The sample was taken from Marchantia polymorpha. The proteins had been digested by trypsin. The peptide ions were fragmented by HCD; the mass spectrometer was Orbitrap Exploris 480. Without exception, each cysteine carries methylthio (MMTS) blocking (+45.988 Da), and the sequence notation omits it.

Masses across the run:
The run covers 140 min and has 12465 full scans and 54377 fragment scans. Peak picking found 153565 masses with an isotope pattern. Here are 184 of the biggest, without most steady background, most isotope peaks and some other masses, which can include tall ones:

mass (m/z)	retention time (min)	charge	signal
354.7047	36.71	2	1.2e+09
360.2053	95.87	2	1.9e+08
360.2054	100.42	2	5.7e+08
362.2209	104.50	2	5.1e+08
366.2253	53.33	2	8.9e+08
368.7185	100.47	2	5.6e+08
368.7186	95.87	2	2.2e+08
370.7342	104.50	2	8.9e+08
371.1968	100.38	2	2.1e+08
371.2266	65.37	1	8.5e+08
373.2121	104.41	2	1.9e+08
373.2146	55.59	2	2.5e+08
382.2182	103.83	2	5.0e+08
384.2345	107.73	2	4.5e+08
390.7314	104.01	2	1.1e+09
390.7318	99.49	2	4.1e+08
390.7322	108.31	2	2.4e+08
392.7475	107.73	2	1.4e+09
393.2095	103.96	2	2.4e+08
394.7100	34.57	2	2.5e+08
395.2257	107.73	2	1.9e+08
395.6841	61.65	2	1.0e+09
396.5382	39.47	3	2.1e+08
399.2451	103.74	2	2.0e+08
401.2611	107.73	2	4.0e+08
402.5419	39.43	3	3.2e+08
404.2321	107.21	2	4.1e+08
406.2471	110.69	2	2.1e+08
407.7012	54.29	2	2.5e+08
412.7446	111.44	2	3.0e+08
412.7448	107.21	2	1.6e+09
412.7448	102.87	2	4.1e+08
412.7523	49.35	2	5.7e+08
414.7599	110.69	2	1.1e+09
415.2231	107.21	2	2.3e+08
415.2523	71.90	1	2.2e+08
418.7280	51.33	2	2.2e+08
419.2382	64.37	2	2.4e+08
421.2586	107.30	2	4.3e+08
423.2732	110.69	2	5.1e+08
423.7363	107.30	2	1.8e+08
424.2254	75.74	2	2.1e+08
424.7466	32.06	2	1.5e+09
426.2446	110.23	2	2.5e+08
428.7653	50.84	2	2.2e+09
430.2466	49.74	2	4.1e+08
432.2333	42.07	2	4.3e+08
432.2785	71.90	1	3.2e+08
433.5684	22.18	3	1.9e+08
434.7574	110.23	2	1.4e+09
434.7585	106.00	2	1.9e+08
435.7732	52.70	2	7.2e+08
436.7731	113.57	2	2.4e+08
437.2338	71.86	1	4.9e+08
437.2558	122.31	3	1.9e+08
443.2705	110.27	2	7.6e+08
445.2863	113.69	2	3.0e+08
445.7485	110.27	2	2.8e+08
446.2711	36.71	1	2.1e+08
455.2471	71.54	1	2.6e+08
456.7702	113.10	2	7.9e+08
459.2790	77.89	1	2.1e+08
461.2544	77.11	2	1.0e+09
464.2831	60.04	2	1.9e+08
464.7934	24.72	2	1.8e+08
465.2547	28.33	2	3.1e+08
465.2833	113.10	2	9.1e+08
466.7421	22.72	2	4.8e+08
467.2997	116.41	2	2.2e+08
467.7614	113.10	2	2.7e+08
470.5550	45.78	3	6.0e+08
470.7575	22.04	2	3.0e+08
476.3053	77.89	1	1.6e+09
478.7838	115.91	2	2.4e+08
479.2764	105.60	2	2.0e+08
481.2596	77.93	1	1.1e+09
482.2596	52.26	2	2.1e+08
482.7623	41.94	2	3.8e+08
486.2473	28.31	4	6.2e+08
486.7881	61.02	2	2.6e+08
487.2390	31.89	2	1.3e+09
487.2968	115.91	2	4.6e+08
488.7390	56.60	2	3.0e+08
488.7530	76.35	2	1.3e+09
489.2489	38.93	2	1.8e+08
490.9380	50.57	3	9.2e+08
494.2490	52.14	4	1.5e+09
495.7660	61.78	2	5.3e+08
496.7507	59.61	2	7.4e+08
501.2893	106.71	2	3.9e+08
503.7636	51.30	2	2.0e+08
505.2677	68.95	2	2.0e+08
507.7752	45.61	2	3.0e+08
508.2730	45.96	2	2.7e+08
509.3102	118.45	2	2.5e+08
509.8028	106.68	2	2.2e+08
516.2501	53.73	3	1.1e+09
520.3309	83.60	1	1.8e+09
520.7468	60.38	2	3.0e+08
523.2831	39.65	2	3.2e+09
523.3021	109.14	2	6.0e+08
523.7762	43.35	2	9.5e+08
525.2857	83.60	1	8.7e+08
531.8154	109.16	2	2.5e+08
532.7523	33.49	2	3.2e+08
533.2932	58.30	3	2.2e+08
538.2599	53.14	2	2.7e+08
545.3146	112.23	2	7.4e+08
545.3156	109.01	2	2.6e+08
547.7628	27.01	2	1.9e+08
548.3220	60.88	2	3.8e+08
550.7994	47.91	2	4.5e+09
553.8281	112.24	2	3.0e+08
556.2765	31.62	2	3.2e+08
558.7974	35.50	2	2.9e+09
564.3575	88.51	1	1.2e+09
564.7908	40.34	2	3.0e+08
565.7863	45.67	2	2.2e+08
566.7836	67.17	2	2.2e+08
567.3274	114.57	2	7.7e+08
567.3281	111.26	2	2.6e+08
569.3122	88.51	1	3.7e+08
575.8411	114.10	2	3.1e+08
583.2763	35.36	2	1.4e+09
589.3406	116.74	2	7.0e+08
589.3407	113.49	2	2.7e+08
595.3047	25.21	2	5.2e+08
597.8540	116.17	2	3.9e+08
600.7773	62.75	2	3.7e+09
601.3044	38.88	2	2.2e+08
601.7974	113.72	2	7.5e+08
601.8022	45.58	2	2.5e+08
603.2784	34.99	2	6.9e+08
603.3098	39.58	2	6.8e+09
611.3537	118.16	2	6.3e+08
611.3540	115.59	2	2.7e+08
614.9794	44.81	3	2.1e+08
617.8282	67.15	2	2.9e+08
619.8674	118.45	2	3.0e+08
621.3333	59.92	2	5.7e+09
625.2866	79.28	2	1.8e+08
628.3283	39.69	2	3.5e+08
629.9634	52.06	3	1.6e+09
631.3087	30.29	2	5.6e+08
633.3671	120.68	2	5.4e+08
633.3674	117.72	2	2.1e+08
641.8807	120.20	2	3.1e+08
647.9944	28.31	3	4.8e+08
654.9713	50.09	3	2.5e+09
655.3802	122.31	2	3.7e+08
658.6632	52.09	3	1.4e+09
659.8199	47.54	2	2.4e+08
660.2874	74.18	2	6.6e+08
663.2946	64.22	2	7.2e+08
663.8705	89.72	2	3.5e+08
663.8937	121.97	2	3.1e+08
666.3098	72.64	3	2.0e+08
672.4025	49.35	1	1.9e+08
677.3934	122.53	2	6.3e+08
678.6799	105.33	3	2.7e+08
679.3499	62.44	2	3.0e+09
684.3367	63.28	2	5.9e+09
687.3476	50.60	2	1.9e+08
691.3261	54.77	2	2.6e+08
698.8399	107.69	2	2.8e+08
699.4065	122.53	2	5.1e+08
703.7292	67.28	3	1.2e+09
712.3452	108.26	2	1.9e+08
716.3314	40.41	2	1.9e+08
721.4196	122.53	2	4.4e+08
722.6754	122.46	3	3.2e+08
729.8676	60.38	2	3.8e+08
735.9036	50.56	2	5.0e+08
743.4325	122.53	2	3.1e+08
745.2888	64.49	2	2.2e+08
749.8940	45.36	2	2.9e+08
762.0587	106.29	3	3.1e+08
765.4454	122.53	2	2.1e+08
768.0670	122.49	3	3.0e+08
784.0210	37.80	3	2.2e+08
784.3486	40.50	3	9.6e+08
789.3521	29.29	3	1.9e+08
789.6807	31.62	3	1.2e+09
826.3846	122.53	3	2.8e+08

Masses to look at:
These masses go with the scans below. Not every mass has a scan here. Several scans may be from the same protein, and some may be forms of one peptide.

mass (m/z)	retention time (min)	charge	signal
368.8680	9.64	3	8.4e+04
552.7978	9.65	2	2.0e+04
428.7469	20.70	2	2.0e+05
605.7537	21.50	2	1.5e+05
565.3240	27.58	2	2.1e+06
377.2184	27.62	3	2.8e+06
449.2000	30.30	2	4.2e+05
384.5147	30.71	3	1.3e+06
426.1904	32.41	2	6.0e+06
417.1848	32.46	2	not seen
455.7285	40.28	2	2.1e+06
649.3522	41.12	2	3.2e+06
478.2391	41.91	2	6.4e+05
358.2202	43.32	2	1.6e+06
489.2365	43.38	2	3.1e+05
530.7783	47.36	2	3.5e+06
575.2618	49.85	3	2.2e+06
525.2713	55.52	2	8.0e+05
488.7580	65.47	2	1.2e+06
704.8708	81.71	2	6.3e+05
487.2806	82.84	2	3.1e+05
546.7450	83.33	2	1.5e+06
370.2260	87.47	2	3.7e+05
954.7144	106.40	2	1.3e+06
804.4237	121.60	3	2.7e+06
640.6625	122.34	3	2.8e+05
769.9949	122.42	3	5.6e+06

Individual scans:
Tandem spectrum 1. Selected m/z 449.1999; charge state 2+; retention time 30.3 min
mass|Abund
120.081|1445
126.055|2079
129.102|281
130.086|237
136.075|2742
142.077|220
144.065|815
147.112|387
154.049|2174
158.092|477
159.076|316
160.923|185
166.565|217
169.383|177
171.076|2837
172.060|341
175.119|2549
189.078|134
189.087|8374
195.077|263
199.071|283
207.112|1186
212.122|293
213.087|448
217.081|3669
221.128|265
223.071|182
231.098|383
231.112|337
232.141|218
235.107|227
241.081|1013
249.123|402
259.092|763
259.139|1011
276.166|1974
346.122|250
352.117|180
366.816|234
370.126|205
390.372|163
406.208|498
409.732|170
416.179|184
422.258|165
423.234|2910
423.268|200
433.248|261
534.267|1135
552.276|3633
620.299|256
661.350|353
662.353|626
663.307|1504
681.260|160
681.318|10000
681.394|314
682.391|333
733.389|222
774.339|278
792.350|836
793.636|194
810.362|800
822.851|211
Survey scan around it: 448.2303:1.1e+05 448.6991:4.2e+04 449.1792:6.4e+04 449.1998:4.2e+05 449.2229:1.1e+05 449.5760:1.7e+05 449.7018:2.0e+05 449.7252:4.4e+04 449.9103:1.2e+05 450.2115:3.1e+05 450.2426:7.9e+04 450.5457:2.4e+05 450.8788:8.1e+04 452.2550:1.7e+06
Ions assigned: y5 (681.318), a2 (189.087), b2 (217.081), y4 (552.276), y3 (423.234), y1 (175.119), y2 (276.166), y5-H2O (663.307), imm F (120.081), y4-H2O (534.267), internal EE-H2O (241.081), y2-NH3 (259.139), y6-H2O (792.350), y6 (810.362), internal EE (259.092), y3-NH3 (406.208), y1-NH3 (158.092), internal FT (249.123), internal EE-CO (231.098), internal FT-H2O (231.112), b2-H2O (199.071), internal FT-CO (221.128), b3 (346.122)
Peptide: SEEEFTR
Certainty: confident
Protein: DDB1- and CUL4-associated factor 13 (AXG93_3256s1770, A0A176VJ80)

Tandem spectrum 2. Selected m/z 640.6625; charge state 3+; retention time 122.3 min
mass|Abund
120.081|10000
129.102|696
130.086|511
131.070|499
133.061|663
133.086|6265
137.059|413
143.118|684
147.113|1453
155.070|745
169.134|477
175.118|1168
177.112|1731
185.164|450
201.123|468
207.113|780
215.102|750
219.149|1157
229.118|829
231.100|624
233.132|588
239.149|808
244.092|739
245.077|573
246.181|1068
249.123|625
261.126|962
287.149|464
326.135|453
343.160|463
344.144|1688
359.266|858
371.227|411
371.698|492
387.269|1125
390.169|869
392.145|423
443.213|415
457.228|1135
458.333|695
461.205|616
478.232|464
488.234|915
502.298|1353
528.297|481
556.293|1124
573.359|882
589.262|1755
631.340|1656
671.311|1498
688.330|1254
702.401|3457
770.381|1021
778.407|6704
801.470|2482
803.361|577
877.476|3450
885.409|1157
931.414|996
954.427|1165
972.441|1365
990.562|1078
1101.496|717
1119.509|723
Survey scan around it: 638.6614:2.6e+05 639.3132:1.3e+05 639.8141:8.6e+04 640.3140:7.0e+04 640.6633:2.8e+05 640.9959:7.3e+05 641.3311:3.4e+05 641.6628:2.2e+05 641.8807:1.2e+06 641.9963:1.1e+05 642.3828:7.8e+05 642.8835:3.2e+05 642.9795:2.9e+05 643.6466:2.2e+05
Ions assigned: imm F (120.081), y6 (702.401), y7 (801.470), internal VED (344.144), b6 (671.311), y1 (147.113), b9 (972.441), b9-H2O (954.427), b8 (885.409), internal EDVL (457.228), b5 (556.293), y2 (246.181), b7 (770.381), y5 (573.359), y3 (359.266), b10 (1119.509), b10-H2O (1101.496), y1-H2O (129.102), y4 (458.333), a2 (143.118), y1-NH3 (130.086), internal VED-H2O (326.135), b8^2 (443.213)
Peptide: GLTHFDVDSFVEDVLVK
Certainty: confident
Protein: Uncharacterized protein (AXG93_3137s1120, A0A176W569)

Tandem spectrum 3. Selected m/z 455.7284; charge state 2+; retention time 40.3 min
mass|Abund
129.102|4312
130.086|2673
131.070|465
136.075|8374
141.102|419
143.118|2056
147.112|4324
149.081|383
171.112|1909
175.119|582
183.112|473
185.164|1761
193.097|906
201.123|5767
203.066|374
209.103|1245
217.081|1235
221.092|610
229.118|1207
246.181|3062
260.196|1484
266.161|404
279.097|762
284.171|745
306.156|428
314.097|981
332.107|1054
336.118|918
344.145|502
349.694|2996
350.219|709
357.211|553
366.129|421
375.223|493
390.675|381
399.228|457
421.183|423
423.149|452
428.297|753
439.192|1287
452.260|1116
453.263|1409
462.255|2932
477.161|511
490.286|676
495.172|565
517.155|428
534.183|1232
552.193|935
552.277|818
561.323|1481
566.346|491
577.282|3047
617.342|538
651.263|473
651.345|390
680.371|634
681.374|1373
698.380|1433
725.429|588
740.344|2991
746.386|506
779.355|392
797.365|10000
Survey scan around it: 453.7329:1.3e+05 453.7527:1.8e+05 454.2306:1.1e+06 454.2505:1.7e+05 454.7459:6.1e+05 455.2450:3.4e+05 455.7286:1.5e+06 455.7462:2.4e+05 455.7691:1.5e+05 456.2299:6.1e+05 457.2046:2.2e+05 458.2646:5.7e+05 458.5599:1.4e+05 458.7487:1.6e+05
Ions assigned: y7 (797.365), imm Y (136.075), internal EV-CO (201.123), y1 (147.112), y1-H2O (129.102), y2 (246.181), y5 (577.282), y6 (740.344), y4 (462.255), y1-NH3 (130.086), a2 (143.118), b2 (171.112), internal SE (217.081), internal EV (229.118), internal DSE (332.107), internal DSE-H2O (314.097), internal GYD (336.118), internal GY-CO (193.097), internal YD (279.097), internal GY (221.092), internal YDSE (495.172), y3-H2O (357.211), y3 (375.223), internal GYDS (423.149), internal YDS (366.129), y7-H2O (779.355), y7-NH3^2 (390.675), internal DS (203.066)
Peptide: LGYDSEVK
Certainty: confident
Protein: Uncharacterized protein (AXG93_638s1410, A0A176W6R4)

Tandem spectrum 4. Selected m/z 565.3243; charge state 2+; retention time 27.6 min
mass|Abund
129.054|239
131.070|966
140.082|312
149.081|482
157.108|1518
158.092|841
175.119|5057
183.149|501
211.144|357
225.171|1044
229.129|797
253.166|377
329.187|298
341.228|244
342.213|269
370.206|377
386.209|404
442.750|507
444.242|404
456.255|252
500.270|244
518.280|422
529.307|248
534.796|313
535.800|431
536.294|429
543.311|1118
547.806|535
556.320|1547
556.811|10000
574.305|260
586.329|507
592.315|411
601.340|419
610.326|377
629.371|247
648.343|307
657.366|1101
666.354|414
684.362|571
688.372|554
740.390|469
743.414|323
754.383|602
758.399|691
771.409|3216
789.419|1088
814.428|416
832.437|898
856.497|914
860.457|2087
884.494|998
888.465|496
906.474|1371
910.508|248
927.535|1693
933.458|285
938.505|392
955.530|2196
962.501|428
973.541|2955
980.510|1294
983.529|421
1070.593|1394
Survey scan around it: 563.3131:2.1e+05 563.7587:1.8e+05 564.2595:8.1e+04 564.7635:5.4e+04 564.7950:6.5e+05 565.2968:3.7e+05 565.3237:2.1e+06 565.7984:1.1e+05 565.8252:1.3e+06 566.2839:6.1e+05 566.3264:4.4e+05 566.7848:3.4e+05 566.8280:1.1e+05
Ions assigned: p-NH3^2 (556.811), y1 (175.119), b8 (771.409), y10 (973.541), b10 (955.530), y9 (860.457), a10 (927.535), p-H2O^2 (556.320), y1-H2O (157.108), b7 (657.366), y8 (789.419), b9 (884.494), a9 (856.497), y1-NH3 (158.092), y2-NH3 (229.129), b8-NH3 (754.383), y7 (688.372), b9^2 (442.750), b6 (586.329), y6 (601.340), b8^2 (386.209), b10-NH3 (938.505), b2-NH3 (253.166), internal ANLA (370.206), a8 (743.414), b7^2 (329.187), y3-NH3 (342.213), y4-NH3 (456.255), b5 (529.307), a7 (629.371), b3 (341.228)
Peptide: RLATSGANLAR
Certainty: confident
Protein: Photosystem I reaction center subunit N, chloroplastic (AXG93_2779s1190, A0A176W4N1)

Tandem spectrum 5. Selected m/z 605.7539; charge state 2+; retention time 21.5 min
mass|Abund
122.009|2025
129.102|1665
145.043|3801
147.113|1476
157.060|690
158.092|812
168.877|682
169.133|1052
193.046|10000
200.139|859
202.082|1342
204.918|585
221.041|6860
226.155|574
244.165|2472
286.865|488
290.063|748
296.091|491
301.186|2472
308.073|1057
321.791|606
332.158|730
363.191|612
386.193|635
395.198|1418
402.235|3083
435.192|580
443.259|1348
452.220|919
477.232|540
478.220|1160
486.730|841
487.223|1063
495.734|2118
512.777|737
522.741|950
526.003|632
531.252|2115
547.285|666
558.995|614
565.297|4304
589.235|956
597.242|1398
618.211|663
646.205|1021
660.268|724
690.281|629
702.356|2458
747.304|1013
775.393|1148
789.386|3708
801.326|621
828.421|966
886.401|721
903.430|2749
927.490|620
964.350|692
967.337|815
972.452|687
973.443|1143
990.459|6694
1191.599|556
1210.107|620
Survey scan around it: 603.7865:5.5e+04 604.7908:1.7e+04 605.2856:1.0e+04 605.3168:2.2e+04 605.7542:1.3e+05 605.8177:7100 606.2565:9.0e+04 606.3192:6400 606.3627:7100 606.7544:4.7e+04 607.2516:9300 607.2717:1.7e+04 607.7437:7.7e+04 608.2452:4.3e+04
Ions assigned: a2 (193.046), b2 (221.041), y9 (990.459), y5 (565.297), y7 (789.386), y4 (402.235), y8 (903.430), y2 (244.165), y3 (301.186), y6 (702.356), y9^2 (495.734), y10^2 (531.252), a1 (122.009), y1-H2O (129.102), y1 (147.113), y7^2 (395.198), p-NH3^2 (597.242), internal SN (202.082), y9-NH3 (973.443), y9-NH3^2 (487.223), b3 (308.073), b6 (646.205), y10-NH3^2 (522.741), y8^2 (452.220), y9-H2O^2 (486.730), b9 (967.337), b3-H2O (290.063), y8-NH3 (886.401), y9-H2O (972.452), y5-H2O (547.285), a6 (618.211), y7-H2O^2 (386.193), y2-H2O (226.155)
Peptide: CASNSHYTGPK
Certainty: confident
Protein: Photosystem I reaction center subunit N, chloroplastic (AXG93_2779s1190, A0A176W4N1)

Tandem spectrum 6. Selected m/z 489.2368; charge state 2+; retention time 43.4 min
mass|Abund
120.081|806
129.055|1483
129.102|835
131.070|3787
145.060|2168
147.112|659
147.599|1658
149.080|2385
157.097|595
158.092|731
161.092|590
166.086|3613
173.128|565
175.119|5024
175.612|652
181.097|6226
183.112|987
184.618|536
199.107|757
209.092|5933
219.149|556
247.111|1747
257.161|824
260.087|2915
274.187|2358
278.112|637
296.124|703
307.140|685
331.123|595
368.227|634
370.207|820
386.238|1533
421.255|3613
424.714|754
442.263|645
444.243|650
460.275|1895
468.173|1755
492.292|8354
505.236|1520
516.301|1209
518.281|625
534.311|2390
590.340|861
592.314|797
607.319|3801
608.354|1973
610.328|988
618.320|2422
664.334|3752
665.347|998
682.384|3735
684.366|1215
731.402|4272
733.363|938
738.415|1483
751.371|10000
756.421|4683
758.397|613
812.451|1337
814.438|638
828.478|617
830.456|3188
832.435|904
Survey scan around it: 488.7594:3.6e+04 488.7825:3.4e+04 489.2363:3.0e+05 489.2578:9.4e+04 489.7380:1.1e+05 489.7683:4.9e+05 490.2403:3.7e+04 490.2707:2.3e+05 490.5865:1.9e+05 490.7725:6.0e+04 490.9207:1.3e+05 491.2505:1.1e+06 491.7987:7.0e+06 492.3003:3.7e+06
Ions assigned: y7 (751.371), y4 (492.292), b2-H2O (209.092), y1 (175.119), y5 (607.319), y6 (664.334), y3 (421.255), internal SGD (260.087), y2 (274.187), b5-H2O (468.173), y7-H2O (733.363), y2-NH3 (257.161), imm F (120.081), a2 (199.107), y8^2 (424.714), y1-NH3 (158.092), b3-H2O (296.124), internal SGDA (331.123)
Peptide: EPSGDAFVR
Certainty: confident
Protein: non-specific serine/threonine protein kinase (AXG93_464s1110, A0A176WQH4)

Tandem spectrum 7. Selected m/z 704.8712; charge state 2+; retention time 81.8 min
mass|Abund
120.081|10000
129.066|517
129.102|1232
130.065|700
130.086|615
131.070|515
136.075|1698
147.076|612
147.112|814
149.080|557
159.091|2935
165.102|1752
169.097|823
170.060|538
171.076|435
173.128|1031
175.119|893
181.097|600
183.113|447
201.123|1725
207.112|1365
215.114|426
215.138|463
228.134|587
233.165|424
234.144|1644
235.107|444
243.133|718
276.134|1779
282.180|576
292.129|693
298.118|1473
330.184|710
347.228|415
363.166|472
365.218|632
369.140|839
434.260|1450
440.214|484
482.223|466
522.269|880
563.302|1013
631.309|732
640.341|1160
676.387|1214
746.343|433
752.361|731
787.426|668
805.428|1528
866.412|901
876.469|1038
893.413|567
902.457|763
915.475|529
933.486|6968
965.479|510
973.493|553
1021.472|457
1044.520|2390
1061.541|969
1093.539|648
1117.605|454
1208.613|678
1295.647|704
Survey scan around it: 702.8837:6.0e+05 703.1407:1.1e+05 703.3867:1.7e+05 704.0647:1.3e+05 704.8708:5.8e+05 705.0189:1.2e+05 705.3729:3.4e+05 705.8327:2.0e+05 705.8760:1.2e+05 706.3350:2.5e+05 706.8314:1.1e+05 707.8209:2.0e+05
Ions assigned: imm F (120.081), y9 (933.486), internal FQ (276.134), b2 (201.123), y2 (234.144), y7 (805.428), y4 (434.260), internal SF-CO (207.112), y1-H2O (129.102), y6 (676.387), y8 (876.469), a2 (173.128), y5 (563.302), y10 (1061.541), y10-H2O^2 (522.269), y1 (147.112), internal EL (243.133), b3-H2O (330.184), y12 (1295.647), y11 (1208.613), y1-NH3 (130.086), y9-H2O (915.475), internal GA (129.066), internal SFQ (363.166), internal EL-CO (215.138), b2-H2O (183.113), internal SF (235.107), y3 (347.228)
Peptide: LSFQGAELESISK
Certainty: confident
Protein: HTH La-type RNA-binding domain-containing protein (Mp_1g04820, A0AAF6ALK2)

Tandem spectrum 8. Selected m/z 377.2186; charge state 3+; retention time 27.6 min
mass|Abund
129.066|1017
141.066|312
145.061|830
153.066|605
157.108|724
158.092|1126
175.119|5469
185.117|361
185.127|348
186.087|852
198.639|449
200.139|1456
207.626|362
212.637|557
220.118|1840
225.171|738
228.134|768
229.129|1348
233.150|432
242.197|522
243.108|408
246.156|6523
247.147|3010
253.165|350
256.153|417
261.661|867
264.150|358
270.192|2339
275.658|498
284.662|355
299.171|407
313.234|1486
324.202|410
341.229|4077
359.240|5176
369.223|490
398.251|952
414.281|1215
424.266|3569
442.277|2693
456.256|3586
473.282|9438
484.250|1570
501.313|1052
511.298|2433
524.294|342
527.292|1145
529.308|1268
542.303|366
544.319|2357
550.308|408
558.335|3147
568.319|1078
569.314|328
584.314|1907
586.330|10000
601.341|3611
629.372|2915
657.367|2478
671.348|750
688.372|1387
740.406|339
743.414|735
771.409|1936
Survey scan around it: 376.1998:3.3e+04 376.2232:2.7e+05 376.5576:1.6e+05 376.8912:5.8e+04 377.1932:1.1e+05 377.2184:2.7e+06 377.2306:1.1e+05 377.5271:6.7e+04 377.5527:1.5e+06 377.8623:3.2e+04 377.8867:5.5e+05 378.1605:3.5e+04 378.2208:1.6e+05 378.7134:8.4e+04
The same neutral mass as scan 4, at another charge and at about the same time. Recurring here: that scan's b3, b5, b6, b7, b8, y1, y6 and y7.
Ions assigned: b6 (586.330), y4 (473.282), y2 (246.156), y1 (175.119), y3 (359.240), b3 (341.229), y6 (601.341), y4-NH3 (456.256), b4-H2O (424.266), a6 (558.335), a7 (629.372), b4 (442.277), b7 (657.367), b5-H2O (511.298), y5 (544.319), b2 (270.192), b8 (771.409), y6-NH3 (584.314), a3 (313.234), internal NL-CO (200.139), y7 (688.372), y2-NH3 (229.129), b5 (529.308), a4 (414.281), y5-NH3 (527.292), y1-NH3 (158.092), b6-H2O (568.319), a5 (501.313), internal GA (129.066), internal AN (186.087), internal SG (145.061), internal NL (228.134), y7-NH3 (671.348), a8 (743.414), y1-H2O (157.108), b4-H2O^2 (212.637), a2 (242.197), b5-H2O^2 (256.153), b3-NH3 (324.202), internal GAN (243.108), internal ANL (299.171), y5-NH3^2 (264.150), b6-H2O^2 (284.662), b2-NH3 (253.165), internal LA (185.127)
Peptide: RLATSGANLAR
Certainty: confident
Protein: Photosystem I reaction center subunit N, chloroplastic (AXG93_2779s1190, A0A176W4N1)

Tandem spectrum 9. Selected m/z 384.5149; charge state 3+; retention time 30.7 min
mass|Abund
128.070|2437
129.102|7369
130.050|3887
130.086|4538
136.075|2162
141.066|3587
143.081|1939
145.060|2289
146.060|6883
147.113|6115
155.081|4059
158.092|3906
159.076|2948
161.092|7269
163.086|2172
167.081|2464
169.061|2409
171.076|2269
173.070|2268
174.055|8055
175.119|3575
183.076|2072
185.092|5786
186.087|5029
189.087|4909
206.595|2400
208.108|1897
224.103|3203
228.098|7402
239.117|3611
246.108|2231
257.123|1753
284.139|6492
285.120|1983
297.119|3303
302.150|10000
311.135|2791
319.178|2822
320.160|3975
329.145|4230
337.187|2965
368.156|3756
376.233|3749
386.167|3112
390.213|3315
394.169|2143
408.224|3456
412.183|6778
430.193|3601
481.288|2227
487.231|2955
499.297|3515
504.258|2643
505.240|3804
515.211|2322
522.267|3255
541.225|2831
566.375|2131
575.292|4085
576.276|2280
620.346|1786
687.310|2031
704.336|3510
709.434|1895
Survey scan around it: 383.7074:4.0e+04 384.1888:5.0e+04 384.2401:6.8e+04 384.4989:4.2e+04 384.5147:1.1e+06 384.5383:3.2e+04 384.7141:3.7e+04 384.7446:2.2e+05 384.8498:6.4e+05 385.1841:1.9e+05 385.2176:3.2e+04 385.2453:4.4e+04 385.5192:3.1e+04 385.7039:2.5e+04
Ions assigned: none made
Peptide: unknown

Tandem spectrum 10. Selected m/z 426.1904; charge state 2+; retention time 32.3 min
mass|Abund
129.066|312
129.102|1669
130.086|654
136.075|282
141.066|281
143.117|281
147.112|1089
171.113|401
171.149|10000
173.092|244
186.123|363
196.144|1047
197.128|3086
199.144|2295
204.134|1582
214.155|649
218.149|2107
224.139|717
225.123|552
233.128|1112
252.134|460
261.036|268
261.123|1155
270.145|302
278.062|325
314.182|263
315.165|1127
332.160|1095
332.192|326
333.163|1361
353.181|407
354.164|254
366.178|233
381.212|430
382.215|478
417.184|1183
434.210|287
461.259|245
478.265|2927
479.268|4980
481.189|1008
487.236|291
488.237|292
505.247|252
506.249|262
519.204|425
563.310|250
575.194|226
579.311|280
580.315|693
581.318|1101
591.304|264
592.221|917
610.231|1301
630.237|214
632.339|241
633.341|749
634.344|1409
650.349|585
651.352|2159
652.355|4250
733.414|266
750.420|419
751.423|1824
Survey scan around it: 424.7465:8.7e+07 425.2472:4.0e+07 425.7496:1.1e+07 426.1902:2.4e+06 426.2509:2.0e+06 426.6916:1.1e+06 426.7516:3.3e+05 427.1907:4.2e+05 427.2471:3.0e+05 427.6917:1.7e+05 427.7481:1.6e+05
Ions assigned: y1-H2O (129.102), y2 (204.134), y5 (610.231), p-H2O^2 (417.184), y3-NH3 (315.165), y1 (147.112), y4 (481.189), y5-H2O (592.221), b2-H2O (224.139), y1-NH3 (130.086), a2 (214.155), b2-NH3 (225.123), b3-H2O (353.181), y2-H2O (186.123), y3 (332.192), y3-H2O (314.182), b3-NH3 (354.164), b5-H2O (630.237)
Peptide: QLECQGK
Certainty: confident
Protein: Photosystem I reaction center subunit N, chloroplastic (AXG93_2779s1190, A0A176W4N1)
Looks chimeric with: VVATPYAK (2+), giving b2 (199.144), y2 (218.149), y3 (381.212), y4 (478.265), y5 (579.311), y6 (650.349)

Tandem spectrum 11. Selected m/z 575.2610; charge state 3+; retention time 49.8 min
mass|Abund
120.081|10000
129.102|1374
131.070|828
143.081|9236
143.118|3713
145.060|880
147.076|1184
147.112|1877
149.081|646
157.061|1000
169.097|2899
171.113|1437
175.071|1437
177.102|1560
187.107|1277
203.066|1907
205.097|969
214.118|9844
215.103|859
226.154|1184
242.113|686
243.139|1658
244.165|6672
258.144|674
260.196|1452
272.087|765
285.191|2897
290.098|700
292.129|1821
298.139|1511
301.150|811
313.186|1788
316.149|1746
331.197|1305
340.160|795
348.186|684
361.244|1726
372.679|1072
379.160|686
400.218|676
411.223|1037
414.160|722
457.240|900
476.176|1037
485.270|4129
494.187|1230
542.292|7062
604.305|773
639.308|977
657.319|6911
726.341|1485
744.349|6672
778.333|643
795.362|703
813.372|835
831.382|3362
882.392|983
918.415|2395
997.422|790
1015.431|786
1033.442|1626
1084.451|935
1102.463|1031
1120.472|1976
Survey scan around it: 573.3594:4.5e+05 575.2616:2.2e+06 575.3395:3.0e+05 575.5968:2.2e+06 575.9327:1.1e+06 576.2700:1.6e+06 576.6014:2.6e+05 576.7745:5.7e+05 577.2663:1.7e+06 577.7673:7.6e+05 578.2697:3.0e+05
Ions assigned: none made
Peptide: no peptide assigned

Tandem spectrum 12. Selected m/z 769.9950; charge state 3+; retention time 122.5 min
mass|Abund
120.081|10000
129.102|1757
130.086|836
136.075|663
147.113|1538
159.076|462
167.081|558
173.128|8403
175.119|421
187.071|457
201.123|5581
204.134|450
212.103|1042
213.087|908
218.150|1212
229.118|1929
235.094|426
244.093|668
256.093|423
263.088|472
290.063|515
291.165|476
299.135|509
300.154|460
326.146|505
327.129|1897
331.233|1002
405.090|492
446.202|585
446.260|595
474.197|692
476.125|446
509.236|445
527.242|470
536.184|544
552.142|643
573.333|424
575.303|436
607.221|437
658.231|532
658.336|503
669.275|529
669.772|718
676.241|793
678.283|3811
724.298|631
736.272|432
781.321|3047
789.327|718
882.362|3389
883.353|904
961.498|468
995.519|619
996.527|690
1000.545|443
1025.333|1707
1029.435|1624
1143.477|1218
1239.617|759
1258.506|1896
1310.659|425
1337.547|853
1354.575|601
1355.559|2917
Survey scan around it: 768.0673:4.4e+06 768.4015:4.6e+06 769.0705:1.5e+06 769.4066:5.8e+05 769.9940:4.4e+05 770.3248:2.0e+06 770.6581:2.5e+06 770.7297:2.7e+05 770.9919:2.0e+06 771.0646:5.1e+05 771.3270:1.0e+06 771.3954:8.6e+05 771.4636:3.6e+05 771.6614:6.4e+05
Ions assigned: imm F (120.081), a2 (173.128), b2 (201.123), y8 (882.362), y7 (781.321), internal DL (229.118), y1-H2O (129.102), y9 (1029.435), y1 (147.113), y10 (1143.477), y2 (218.150), internal PN (212.103), y3 (331.233), y12-NH3 (1337.547), y1-NH3 (130.086), b7-H2O (676.241), y12-NH3^2 iso1 (669.772), b8-H2O (789.327), internal ADG (244.093), y6 (724.298), y12 (1354.575), y4 (446.260), y12-NH3^2 (669.275), internal PNN (326.146), internal CL (263.088), b6-H2O (527.242), internal GT (159.076), internal DLA (300.154), internal AD (187.071), y5 (575.303), internal CL-CO (235.094)
Peptide: TVADGTCLFPNNFTGCEDLAK
Certainty: confident
Protein: Photosystem I reaction center subunit N, chloroplastic (AXG93_2779s1190, A0A176W4N1)

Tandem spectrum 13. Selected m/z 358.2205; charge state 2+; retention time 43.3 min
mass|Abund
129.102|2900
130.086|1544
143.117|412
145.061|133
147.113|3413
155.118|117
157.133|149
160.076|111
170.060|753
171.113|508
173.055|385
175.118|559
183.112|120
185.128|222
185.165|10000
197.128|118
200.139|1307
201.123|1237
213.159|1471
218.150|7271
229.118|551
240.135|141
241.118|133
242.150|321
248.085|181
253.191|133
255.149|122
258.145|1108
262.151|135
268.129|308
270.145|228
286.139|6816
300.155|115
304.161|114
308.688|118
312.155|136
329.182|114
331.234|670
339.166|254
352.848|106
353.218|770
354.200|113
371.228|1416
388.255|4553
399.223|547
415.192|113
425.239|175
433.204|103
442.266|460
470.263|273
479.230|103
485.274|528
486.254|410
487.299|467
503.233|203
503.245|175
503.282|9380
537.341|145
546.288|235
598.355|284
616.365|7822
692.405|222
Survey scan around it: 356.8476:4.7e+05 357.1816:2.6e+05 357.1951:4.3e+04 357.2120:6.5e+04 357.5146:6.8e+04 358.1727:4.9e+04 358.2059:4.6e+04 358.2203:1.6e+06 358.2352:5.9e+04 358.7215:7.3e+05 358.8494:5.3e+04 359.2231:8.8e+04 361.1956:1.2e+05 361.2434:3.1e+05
Ions assigned: a2 (185.165), y5 (503.282), y6 (616.365), y2 (218.150), internal LDG (286.139), y4 (388.255), y1 (147.113), y1-H2O (129.102), y1-NH3 (130.086), b2 (213.159), y4-NH3 (371.228), y2-H2O (200.139), y2-NH3 (201.123), y3 (331.234), internal LD (229.118), internal LDGL (399.223), y5-H2O (485.274), internal GL (171.113), internal GL-CO (143.117), y5-NH3 (486.254), internal DG (173.055), internal GLA (242.150), y6-H2O (598.355), internal LA (185.128), internal LA-CO (157.133), internal DG-CO (145.061), y6^2 (308.688)
Peptide: VLDGLAK
Certainty: confident
Protein: Uncharacterized protein (AXG93_638s1410, A0A176W6R4)

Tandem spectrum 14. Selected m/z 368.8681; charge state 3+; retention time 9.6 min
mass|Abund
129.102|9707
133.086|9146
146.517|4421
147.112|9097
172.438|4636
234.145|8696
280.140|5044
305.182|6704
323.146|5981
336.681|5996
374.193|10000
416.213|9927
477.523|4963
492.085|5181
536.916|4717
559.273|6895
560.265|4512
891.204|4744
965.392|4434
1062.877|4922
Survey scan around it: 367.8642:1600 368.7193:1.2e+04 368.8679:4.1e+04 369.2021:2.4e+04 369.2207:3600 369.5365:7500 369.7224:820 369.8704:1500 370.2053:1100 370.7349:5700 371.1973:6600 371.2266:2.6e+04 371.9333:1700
Ions assigned: b3 (374.193), y4-NH3 (416.213), y1-H2O (129.102), y1 (147.112), y2 (234.145), b5 (559.273), y3 (305.182), b6^2 (336.681), internal HAN (323.146), b5^2 (280.140)
Peptide: VHHANIQASK
Certainty: confident
Protein: T-complex protein 1 subunit gamma (Mp_7g14360, A0AAF6BZI4)

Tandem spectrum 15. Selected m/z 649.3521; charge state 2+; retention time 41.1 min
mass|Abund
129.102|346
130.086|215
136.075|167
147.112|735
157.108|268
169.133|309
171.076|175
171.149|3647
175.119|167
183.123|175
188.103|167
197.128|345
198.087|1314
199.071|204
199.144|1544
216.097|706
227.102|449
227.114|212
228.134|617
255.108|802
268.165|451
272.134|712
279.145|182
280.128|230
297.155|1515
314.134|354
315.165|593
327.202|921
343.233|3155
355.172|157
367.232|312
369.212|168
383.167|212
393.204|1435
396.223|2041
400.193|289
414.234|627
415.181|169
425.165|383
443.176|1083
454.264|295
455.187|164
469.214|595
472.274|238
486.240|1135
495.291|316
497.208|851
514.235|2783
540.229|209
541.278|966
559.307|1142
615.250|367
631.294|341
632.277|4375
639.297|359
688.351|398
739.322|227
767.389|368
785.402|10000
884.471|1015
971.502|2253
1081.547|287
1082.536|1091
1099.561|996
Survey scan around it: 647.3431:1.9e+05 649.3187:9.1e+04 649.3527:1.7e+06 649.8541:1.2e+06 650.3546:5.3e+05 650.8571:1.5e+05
Ions assigned: y7 (785.402), a2 (171.149), y3 (343.233), y9 (971.502), b4-H2O (396.223), b2 (199.144), internal VQS-H2O (297.155), y7^2 (393.204), internal QS-H2O (198.087), y5 (559.307), y10-NH3 (1082.536), internal PESE (443.176), y8 (884.471), y10 (1099.561), y10-H2O^2 (541.278), b3 (327.202), y1 (147.112), internal QS (216.097), b4 (414.234), internal VQ (228.134), internal VQS (315.165), internal PE (227.102), y6 (688.351), y7-H2O (767.389), internal PESEPV (639.297), internal PES (314.134), y1-H2O (129.102), internal VP (197.128), b5-H2O (495.291), internal VP-CO (169.133), y4-H2O (454.264), y10-H2O (1081.547), y4 (472.274), y1-NH3 (130.086), internal PESEP (540.229), internal QS-CO (188.103)
Peptide: VVQSVPESEPVK
Certainty: confident
Protein: Uncharacterized protein (AXG93_3137s1120, A0A176W569)

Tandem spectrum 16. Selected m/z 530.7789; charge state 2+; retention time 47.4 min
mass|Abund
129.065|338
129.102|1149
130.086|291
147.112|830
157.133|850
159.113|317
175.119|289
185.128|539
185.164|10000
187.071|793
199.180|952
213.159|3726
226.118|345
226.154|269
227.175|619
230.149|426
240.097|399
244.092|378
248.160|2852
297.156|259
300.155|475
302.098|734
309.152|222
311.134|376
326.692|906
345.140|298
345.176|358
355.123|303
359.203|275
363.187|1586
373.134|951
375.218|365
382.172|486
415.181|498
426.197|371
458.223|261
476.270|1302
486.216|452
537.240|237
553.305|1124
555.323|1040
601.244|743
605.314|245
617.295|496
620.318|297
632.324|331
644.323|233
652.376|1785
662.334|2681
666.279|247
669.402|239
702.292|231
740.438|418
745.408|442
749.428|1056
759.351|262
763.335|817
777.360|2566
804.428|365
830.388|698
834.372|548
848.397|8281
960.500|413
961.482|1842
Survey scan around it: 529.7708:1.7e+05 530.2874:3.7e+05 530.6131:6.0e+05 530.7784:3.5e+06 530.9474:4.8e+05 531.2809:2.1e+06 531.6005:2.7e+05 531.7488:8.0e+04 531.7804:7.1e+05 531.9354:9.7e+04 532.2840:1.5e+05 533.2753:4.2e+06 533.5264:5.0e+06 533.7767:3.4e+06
Ions assigned: a2 (185.164), y8 (848.397), b2 (213.159), y2 (248.160), y6 (662.334), y7 (777.360), y9 (961.482), y3 (363.187), y4 (476.270), y1-H2O (129.102), internal ADGE (373.134), internal LA-CO (157.133), y1 (147.112), internal AD (187.071), internal DGE (302.098), y8-H2O (830.388), internal LA (185.128), internal DGEL (415.181), internal LAD (300.155), y2-H2O (230.149), internal ADG (244.092), y3-H2O (345.176), y1-NH3 (130.086), y7-H2O (759.351), y5 (605.314), y6-H2O (644.323)
Peptide: VLADGELDTK
Certainty: confident
Protein: Large ribosomal subunit protein uL15/eL18 domain-containing protein (AXG93_1864s1060, A0A176WPF5)

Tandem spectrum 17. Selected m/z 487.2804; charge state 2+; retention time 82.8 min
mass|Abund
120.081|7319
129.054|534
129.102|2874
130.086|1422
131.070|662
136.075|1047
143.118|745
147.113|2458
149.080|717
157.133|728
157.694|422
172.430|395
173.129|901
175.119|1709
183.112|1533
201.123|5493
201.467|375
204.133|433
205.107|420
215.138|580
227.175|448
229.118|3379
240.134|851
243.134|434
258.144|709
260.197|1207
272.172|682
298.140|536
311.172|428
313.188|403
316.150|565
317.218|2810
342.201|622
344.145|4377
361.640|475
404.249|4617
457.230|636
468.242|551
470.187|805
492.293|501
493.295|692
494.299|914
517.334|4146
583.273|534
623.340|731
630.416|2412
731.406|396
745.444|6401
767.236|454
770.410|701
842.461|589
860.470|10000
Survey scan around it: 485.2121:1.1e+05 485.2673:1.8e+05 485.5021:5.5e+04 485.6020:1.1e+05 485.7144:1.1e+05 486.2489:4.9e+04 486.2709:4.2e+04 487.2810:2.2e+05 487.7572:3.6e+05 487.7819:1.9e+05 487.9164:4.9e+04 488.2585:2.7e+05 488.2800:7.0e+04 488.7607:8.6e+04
Ions assigned: y8 (860.470), y7 (745.444), a2 (201.123), y4 (404.249), b3 (344.145), y5 (517.334), b2 (229.118), y1-H2O (129.102), y3 (317.218), y1 (147.113), y6 (630.416), y1-NH3 (130.086), y2 (260.197), internal LSG-H2O (240.134), internal LSG (258.144), b4 (457.230), internal DIL (342.201), y8-H2O (842.461), a3 (316.150), internal IL (227.175)
Peptide: IDDILSGLK
Certainty: confident
Protein: T-complex protein 1 subunit gamma (Mp_7g14360, A0AAF6BZI4)

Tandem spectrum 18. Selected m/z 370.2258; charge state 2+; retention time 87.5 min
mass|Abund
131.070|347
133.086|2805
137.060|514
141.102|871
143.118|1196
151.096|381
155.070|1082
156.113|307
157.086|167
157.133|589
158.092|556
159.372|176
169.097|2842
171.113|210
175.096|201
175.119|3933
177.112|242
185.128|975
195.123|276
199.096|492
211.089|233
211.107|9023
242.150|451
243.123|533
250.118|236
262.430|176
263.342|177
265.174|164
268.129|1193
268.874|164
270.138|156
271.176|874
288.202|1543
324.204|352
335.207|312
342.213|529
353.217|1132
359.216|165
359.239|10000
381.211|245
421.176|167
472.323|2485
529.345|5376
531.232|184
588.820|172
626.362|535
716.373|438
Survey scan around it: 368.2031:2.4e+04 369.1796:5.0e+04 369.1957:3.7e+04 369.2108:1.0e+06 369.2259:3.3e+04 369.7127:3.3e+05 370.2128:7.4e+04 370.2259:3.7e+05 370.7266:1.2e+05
Ions assigned: y3 (359.239), b2 (211.107), y5 (529.345), y1 (175.119), y2 (288.202), internal VA-CO (143.118), a4 (353.217), internal AL (185.128), y2-NH3 (271.176), internal AL-CO (157.133), y1-NH3 (158.092), y3-NH3 (342.213), internal AVA (242.150), b4 (381.211), internal VA (171.113), y5^2 (265.174)
Peptide: (pyro)-QVAVALR
Certainty: possible
Protein: DDE Tnp4 domain-containing protein (AXG93_3457s1380, A0A176W0Z1), if the peptide is right

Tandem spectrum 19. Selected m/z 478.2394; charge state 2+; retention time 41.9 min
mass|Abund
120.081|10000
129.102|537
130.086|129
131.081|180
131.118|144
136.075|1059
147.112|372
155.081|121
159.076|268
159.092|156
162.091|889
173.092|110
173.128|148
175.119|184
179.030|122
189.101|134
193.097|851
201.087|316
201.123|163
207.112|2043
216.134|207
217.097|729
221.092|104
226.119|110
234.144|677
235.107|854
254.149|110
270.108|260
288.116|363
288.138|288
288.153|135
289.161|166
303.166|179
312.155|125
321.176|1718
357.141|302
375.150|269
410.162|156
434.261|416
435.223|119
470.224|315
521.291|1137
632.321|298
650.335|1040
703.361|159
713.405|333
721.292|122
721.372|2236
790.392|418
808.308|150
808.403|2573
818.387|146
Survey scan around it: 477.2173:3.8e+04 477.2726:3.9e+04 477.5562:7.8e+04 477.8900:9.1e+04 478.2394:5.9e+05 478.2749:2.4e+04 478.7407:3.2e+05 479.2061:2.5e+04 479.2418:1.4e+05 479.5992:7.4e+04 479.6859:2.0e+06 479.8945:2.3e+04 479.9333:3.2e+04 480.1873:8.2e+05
Ions assigned: imm F (120.081), y8 (808.403), y7 (721.372), a2 (207.112), y3 (321.176), y5 (521.291), y6 (650.335), b2 (235.107), b2-H2O (217.097), y2 (234.144), y1-H2O (129.102), y8-H2O (790.392), y4 (434.261), y1 (147.112), internal SAE (288.116), internal AE (201.087), y6-H2O (632.321), internal SAES (375.150), internal SA (159.076), internal SAE-H2O (270.108), y2-H2O (216.134), internal SA-CO (131.081), y3-H2O (303.166), internal SI (201.123), y7-H2O (703.361), internal SI-CO (173.128), internal SIS (288.153), y1-NH3 (130.086), internal AE-CO (173.092)
Peptide: FSAESISSK
Certainty: confident
Protein: non-specific serine/threonine protein kinase (AXG93_464s1110, A0A176WQH4)

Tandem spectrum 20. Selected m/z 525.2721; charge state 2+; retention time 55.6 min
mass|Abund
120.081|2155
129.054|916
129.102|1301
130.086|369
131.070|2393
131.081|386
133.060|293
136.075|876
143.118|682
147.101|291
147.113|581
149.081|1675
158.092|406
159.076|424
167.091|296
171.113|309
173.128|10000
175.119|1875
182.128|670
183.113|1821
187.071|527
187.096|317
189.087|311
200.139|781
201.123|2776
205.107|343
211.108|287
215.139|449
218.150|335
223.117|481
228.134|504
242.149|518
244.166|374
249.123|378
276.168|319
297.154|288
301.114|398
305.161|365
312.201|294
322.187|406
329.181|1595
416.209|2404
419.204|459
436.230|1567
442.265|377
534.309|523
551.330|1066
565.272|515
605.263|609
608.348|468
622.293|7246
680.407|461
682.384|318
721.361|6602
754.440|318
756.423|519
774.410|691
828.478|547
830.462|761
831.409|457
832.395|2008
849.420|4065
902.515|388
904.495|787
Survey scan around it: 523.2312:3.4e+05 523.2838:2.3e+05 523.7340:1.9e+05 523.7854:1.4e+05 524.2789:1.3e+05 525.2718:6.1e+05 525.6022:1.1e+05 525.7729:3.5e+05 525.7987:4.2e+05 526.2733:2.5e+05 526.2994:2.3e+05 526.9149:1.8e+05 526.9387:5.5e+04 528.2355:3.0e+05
Ions assigned: a2 (173.128), y5 (622.293), y6 (721.361), y7 (849.420), b2 (201.123), y7-H2O^2 (416.209), imm F (120.081), y7-NH3 (832.395), y1 (175.119), b2-H2O (183.113), b3 (329.181), y3 (436.230), internal QV-CO (200.139), y5-NH3 (605.263), internal GE (187.071), internal LQ (242.149), y4 (565.272), internal QV (228.134), y3-NH3 (419.204), y7-H2O (831.409), internal GE-CO (159.076), y2 (322.187), y1-NH3 (158.092), internal GEN (301.114), y2-NH3 (305.161)
Peptide: SLQVGENFR
Certainty: confident
Protein: non-specific serine/threonine protein kinase (AXG93_464s1110, A0A176WQH4)

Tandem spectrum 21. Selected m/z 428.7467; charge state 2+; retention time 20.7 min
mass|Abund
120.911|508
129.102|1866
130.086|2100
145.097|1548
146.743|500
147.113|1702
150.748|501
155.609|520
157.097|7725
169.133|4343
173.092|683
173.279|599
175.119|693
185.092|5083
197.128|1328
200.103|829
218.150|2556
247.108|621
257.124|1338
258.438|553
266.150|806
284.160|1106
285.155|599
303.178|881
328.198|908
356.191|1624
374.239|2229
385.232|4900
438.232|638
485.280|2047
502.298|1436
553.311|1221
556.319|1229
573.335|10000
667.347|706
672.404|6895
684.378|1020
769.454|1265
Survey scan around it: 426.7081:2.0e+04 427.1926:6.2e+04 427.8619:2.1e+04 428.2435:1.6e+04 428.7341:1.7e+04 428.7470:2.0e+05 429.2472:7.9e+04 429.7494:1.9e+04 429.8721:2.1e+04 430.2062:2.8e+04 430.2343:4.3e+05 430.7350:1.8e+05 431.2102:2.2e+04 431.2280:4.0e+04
Ions assigned: y6 (573.335), a2 (157.097), y7 (672.404), b2 (185.092), y8^2 (385.232), internal PV-CO (169.133), y2 (218.150), y4 (374.239), y1-NH3 (130.086), y1-H2O (129.102), y1 (147.113), internal VAQG (356.191), y5 (502.298), internal AQG (257.124), internal PV (197.128), y8 (769.454), b3 (284.160), internal AQ (200.103), b3-H2O (266.150), internal QGV (285.155)
Peptide: SPVAQGVAK
Certainty: confident
Protein: Small ribosomal subunit protein uS3m (RPS3, P26865)

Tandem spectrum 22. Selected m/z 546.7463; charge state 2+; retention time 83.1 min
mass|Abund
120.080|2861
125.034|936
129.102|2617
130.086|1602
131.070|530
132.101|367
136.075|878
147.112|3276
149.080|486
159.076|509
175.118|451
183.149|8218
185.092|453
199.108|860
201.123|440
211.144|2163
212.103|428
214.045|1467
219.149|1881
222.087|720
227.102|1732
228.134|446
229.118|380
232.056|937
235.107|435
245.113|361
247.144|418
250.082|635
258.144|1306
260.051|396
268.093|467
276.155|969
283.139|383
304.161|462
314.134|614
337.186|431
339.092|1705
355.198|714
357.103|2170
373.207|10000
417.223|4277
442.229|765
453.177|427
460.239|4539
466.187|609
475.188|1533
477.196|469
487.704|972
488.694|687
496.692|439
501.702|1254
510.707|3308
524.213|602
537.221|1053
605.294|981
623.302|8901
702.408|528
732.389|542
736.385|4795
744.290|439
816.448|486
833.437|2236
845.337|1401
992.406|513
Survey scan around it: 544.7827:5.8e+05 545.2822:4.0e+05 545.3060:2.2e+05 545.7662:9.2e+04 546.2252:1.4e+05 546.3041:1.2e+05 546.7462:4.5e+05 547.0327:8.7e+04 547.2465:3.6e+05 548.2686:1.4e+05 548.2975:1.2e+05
Ions assigned: none made
Peptide: unknown

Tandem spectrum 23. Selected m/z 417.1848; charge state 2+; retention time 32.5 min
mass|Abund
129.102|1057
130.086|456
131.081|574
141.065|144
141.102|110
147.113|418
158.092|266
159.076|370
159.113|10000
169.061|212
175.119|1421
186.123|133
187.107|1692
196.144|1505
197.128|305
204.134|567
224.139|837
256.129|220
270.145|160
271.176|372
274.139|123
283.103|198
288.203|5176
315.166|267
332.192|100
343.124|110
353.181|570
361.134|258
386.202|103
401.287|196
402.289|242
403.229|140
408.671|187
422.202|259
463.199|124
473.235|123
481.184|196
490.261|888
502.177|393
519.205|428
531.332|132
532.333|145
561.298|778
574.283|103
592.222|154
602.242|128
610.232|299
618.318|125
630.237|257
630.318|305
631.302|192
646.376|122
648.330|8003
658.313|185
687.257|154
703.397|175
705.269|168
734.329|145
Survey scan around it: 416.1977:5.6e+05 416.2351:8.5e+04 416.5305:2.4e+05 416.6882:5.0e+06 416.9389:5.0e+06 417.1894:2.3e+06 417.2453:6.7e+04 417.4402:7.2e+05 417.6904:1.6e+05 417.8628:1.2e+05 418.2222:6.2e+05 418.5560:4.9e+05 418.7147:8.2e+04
Ions assigned: none made
Peptide: no reliable match

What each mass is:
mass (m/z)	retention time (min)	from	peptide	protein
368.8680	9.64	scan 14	VHHANIQASK	T-complex protein 1 subunit gamma (A0AAF6BZI4)
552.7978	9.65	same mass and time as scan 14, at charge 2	VHHANIQASK	T-complex protein 1 subunit gamma (A0AAF6BZI4)
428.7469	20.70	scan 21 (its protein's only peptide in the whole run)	SPVAQGVAK	RPS3 (rests on one peptide)
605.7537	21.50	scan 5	CASNSHYTGPK	Photosystem I reaction center subunit N, chloroplastic (A0A176W4N1)
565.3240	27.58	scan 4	RLATSGANLAR	Photosystem I reaction center subunit N, chloroplastic (A0A176W4N1)
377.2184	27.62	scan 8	RLATSGANLAR	Photosystem I reaction center subunit N, chloroplastic (A0A176W4N1)
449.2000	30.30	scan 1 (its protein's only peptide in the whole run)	SEEEFTR	DDB1- and CUL4-associated factor 13 (A0A176VJ80) (rests on one peptide)
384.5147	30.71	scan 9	unknown	-
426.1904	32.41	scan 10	QLECQGK	Photosystem I reaction center subunit N, chloroplastic (A0A176W4N1)
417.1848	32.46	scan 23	unknown	-
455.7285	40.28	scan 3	LGYDSEVK	Uncharacterized protein (A0A176W6R4)
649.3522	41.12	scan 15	VVQSVPESEPVK	Uncharacterized protein (A0A176W569)
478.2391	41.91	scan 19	FSAESISSK	non-specific serine/threonine protein kinase (A0A176WQH4)
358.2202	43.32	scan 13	VLDGLAK	Uncharacterized protein (A0A176W6R4)
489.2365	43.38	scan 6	EPSGDAFVR	non-specific serine/threonine protein kinase (A0A176WQH4)
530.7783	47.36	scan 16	VLADGELDTK	Large ribosomal subunit protein uL15/eL18 domain-containing protein (A0A176WPF5)
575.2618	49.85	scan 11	unknown	-
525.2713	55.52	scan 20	SLQVGENFR	non-specific serine/threonine protein kinase (A0A176WQH4)
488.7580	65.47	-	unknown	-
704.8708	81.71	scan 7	LSFQGAELESISK	HTH La-type RNA-binding domain-containing protein (A0AAF6ALK2)
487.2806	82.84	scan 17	IDDILSGLK	T-complex protein 1 subunit gamma (A0AAF6BZI4)
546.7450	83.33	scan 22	unknown	-
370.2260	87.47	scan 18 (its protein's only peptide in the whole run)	(pyro)-QVAVALR (uncertain)	DDE Tnp4 domain-containing protein (A0A176W0Z1), if the peptide is right (rests on one peptide)
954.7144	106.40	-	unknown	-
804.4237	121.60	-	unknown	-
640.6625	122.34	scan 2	GLTHFDVDSFVEDVLVK	Uncharacterized protein (A0A176W569)
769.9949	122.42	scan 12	TVADGTCLFPNNFTGCEDLAK	Photosystem I reaction center subunit N, chloroplastic (A0A176W4N1)

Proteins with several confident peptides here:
- Scans 2 and 15: 2 peptides of Uncharacterized protein (AXG93_3137s1120, A0A176W569). These scans cover residues 225-241 and 447-458 of its 505 residues.
- Scans 3 and 13: 2 peptides of Uncharacterized protein (AXG93_638s1410, A0A176W6R4). These scans cover residues 81-87 and 293-300 of its 350 residues.
- Scans 4, 5, 8, 10 and 12: 4 peptides of Photosystem I reaction center subunit N, chloroplastic (AXG93_2779s1190, A0A176W4N1). These scans cover residues 99-109, 112-132, 144-150 and 155-165 of its 165 residues.
- Scans 6, 19 and 20: 3 peptides of non-specific serine/threonine protein kinase (AXG93_464s1110, A0A176WQH4). These scans cover residues 340-348, 399-407 and 434-442 of its 830 residues.
- Scans 14 and 17: 2 peptides of T-complex protein 1 subunit gamma (Mp_7g14360, A0AAF6BZI4). These scans cover residues 20-29 and 519-527 of its 556 residues.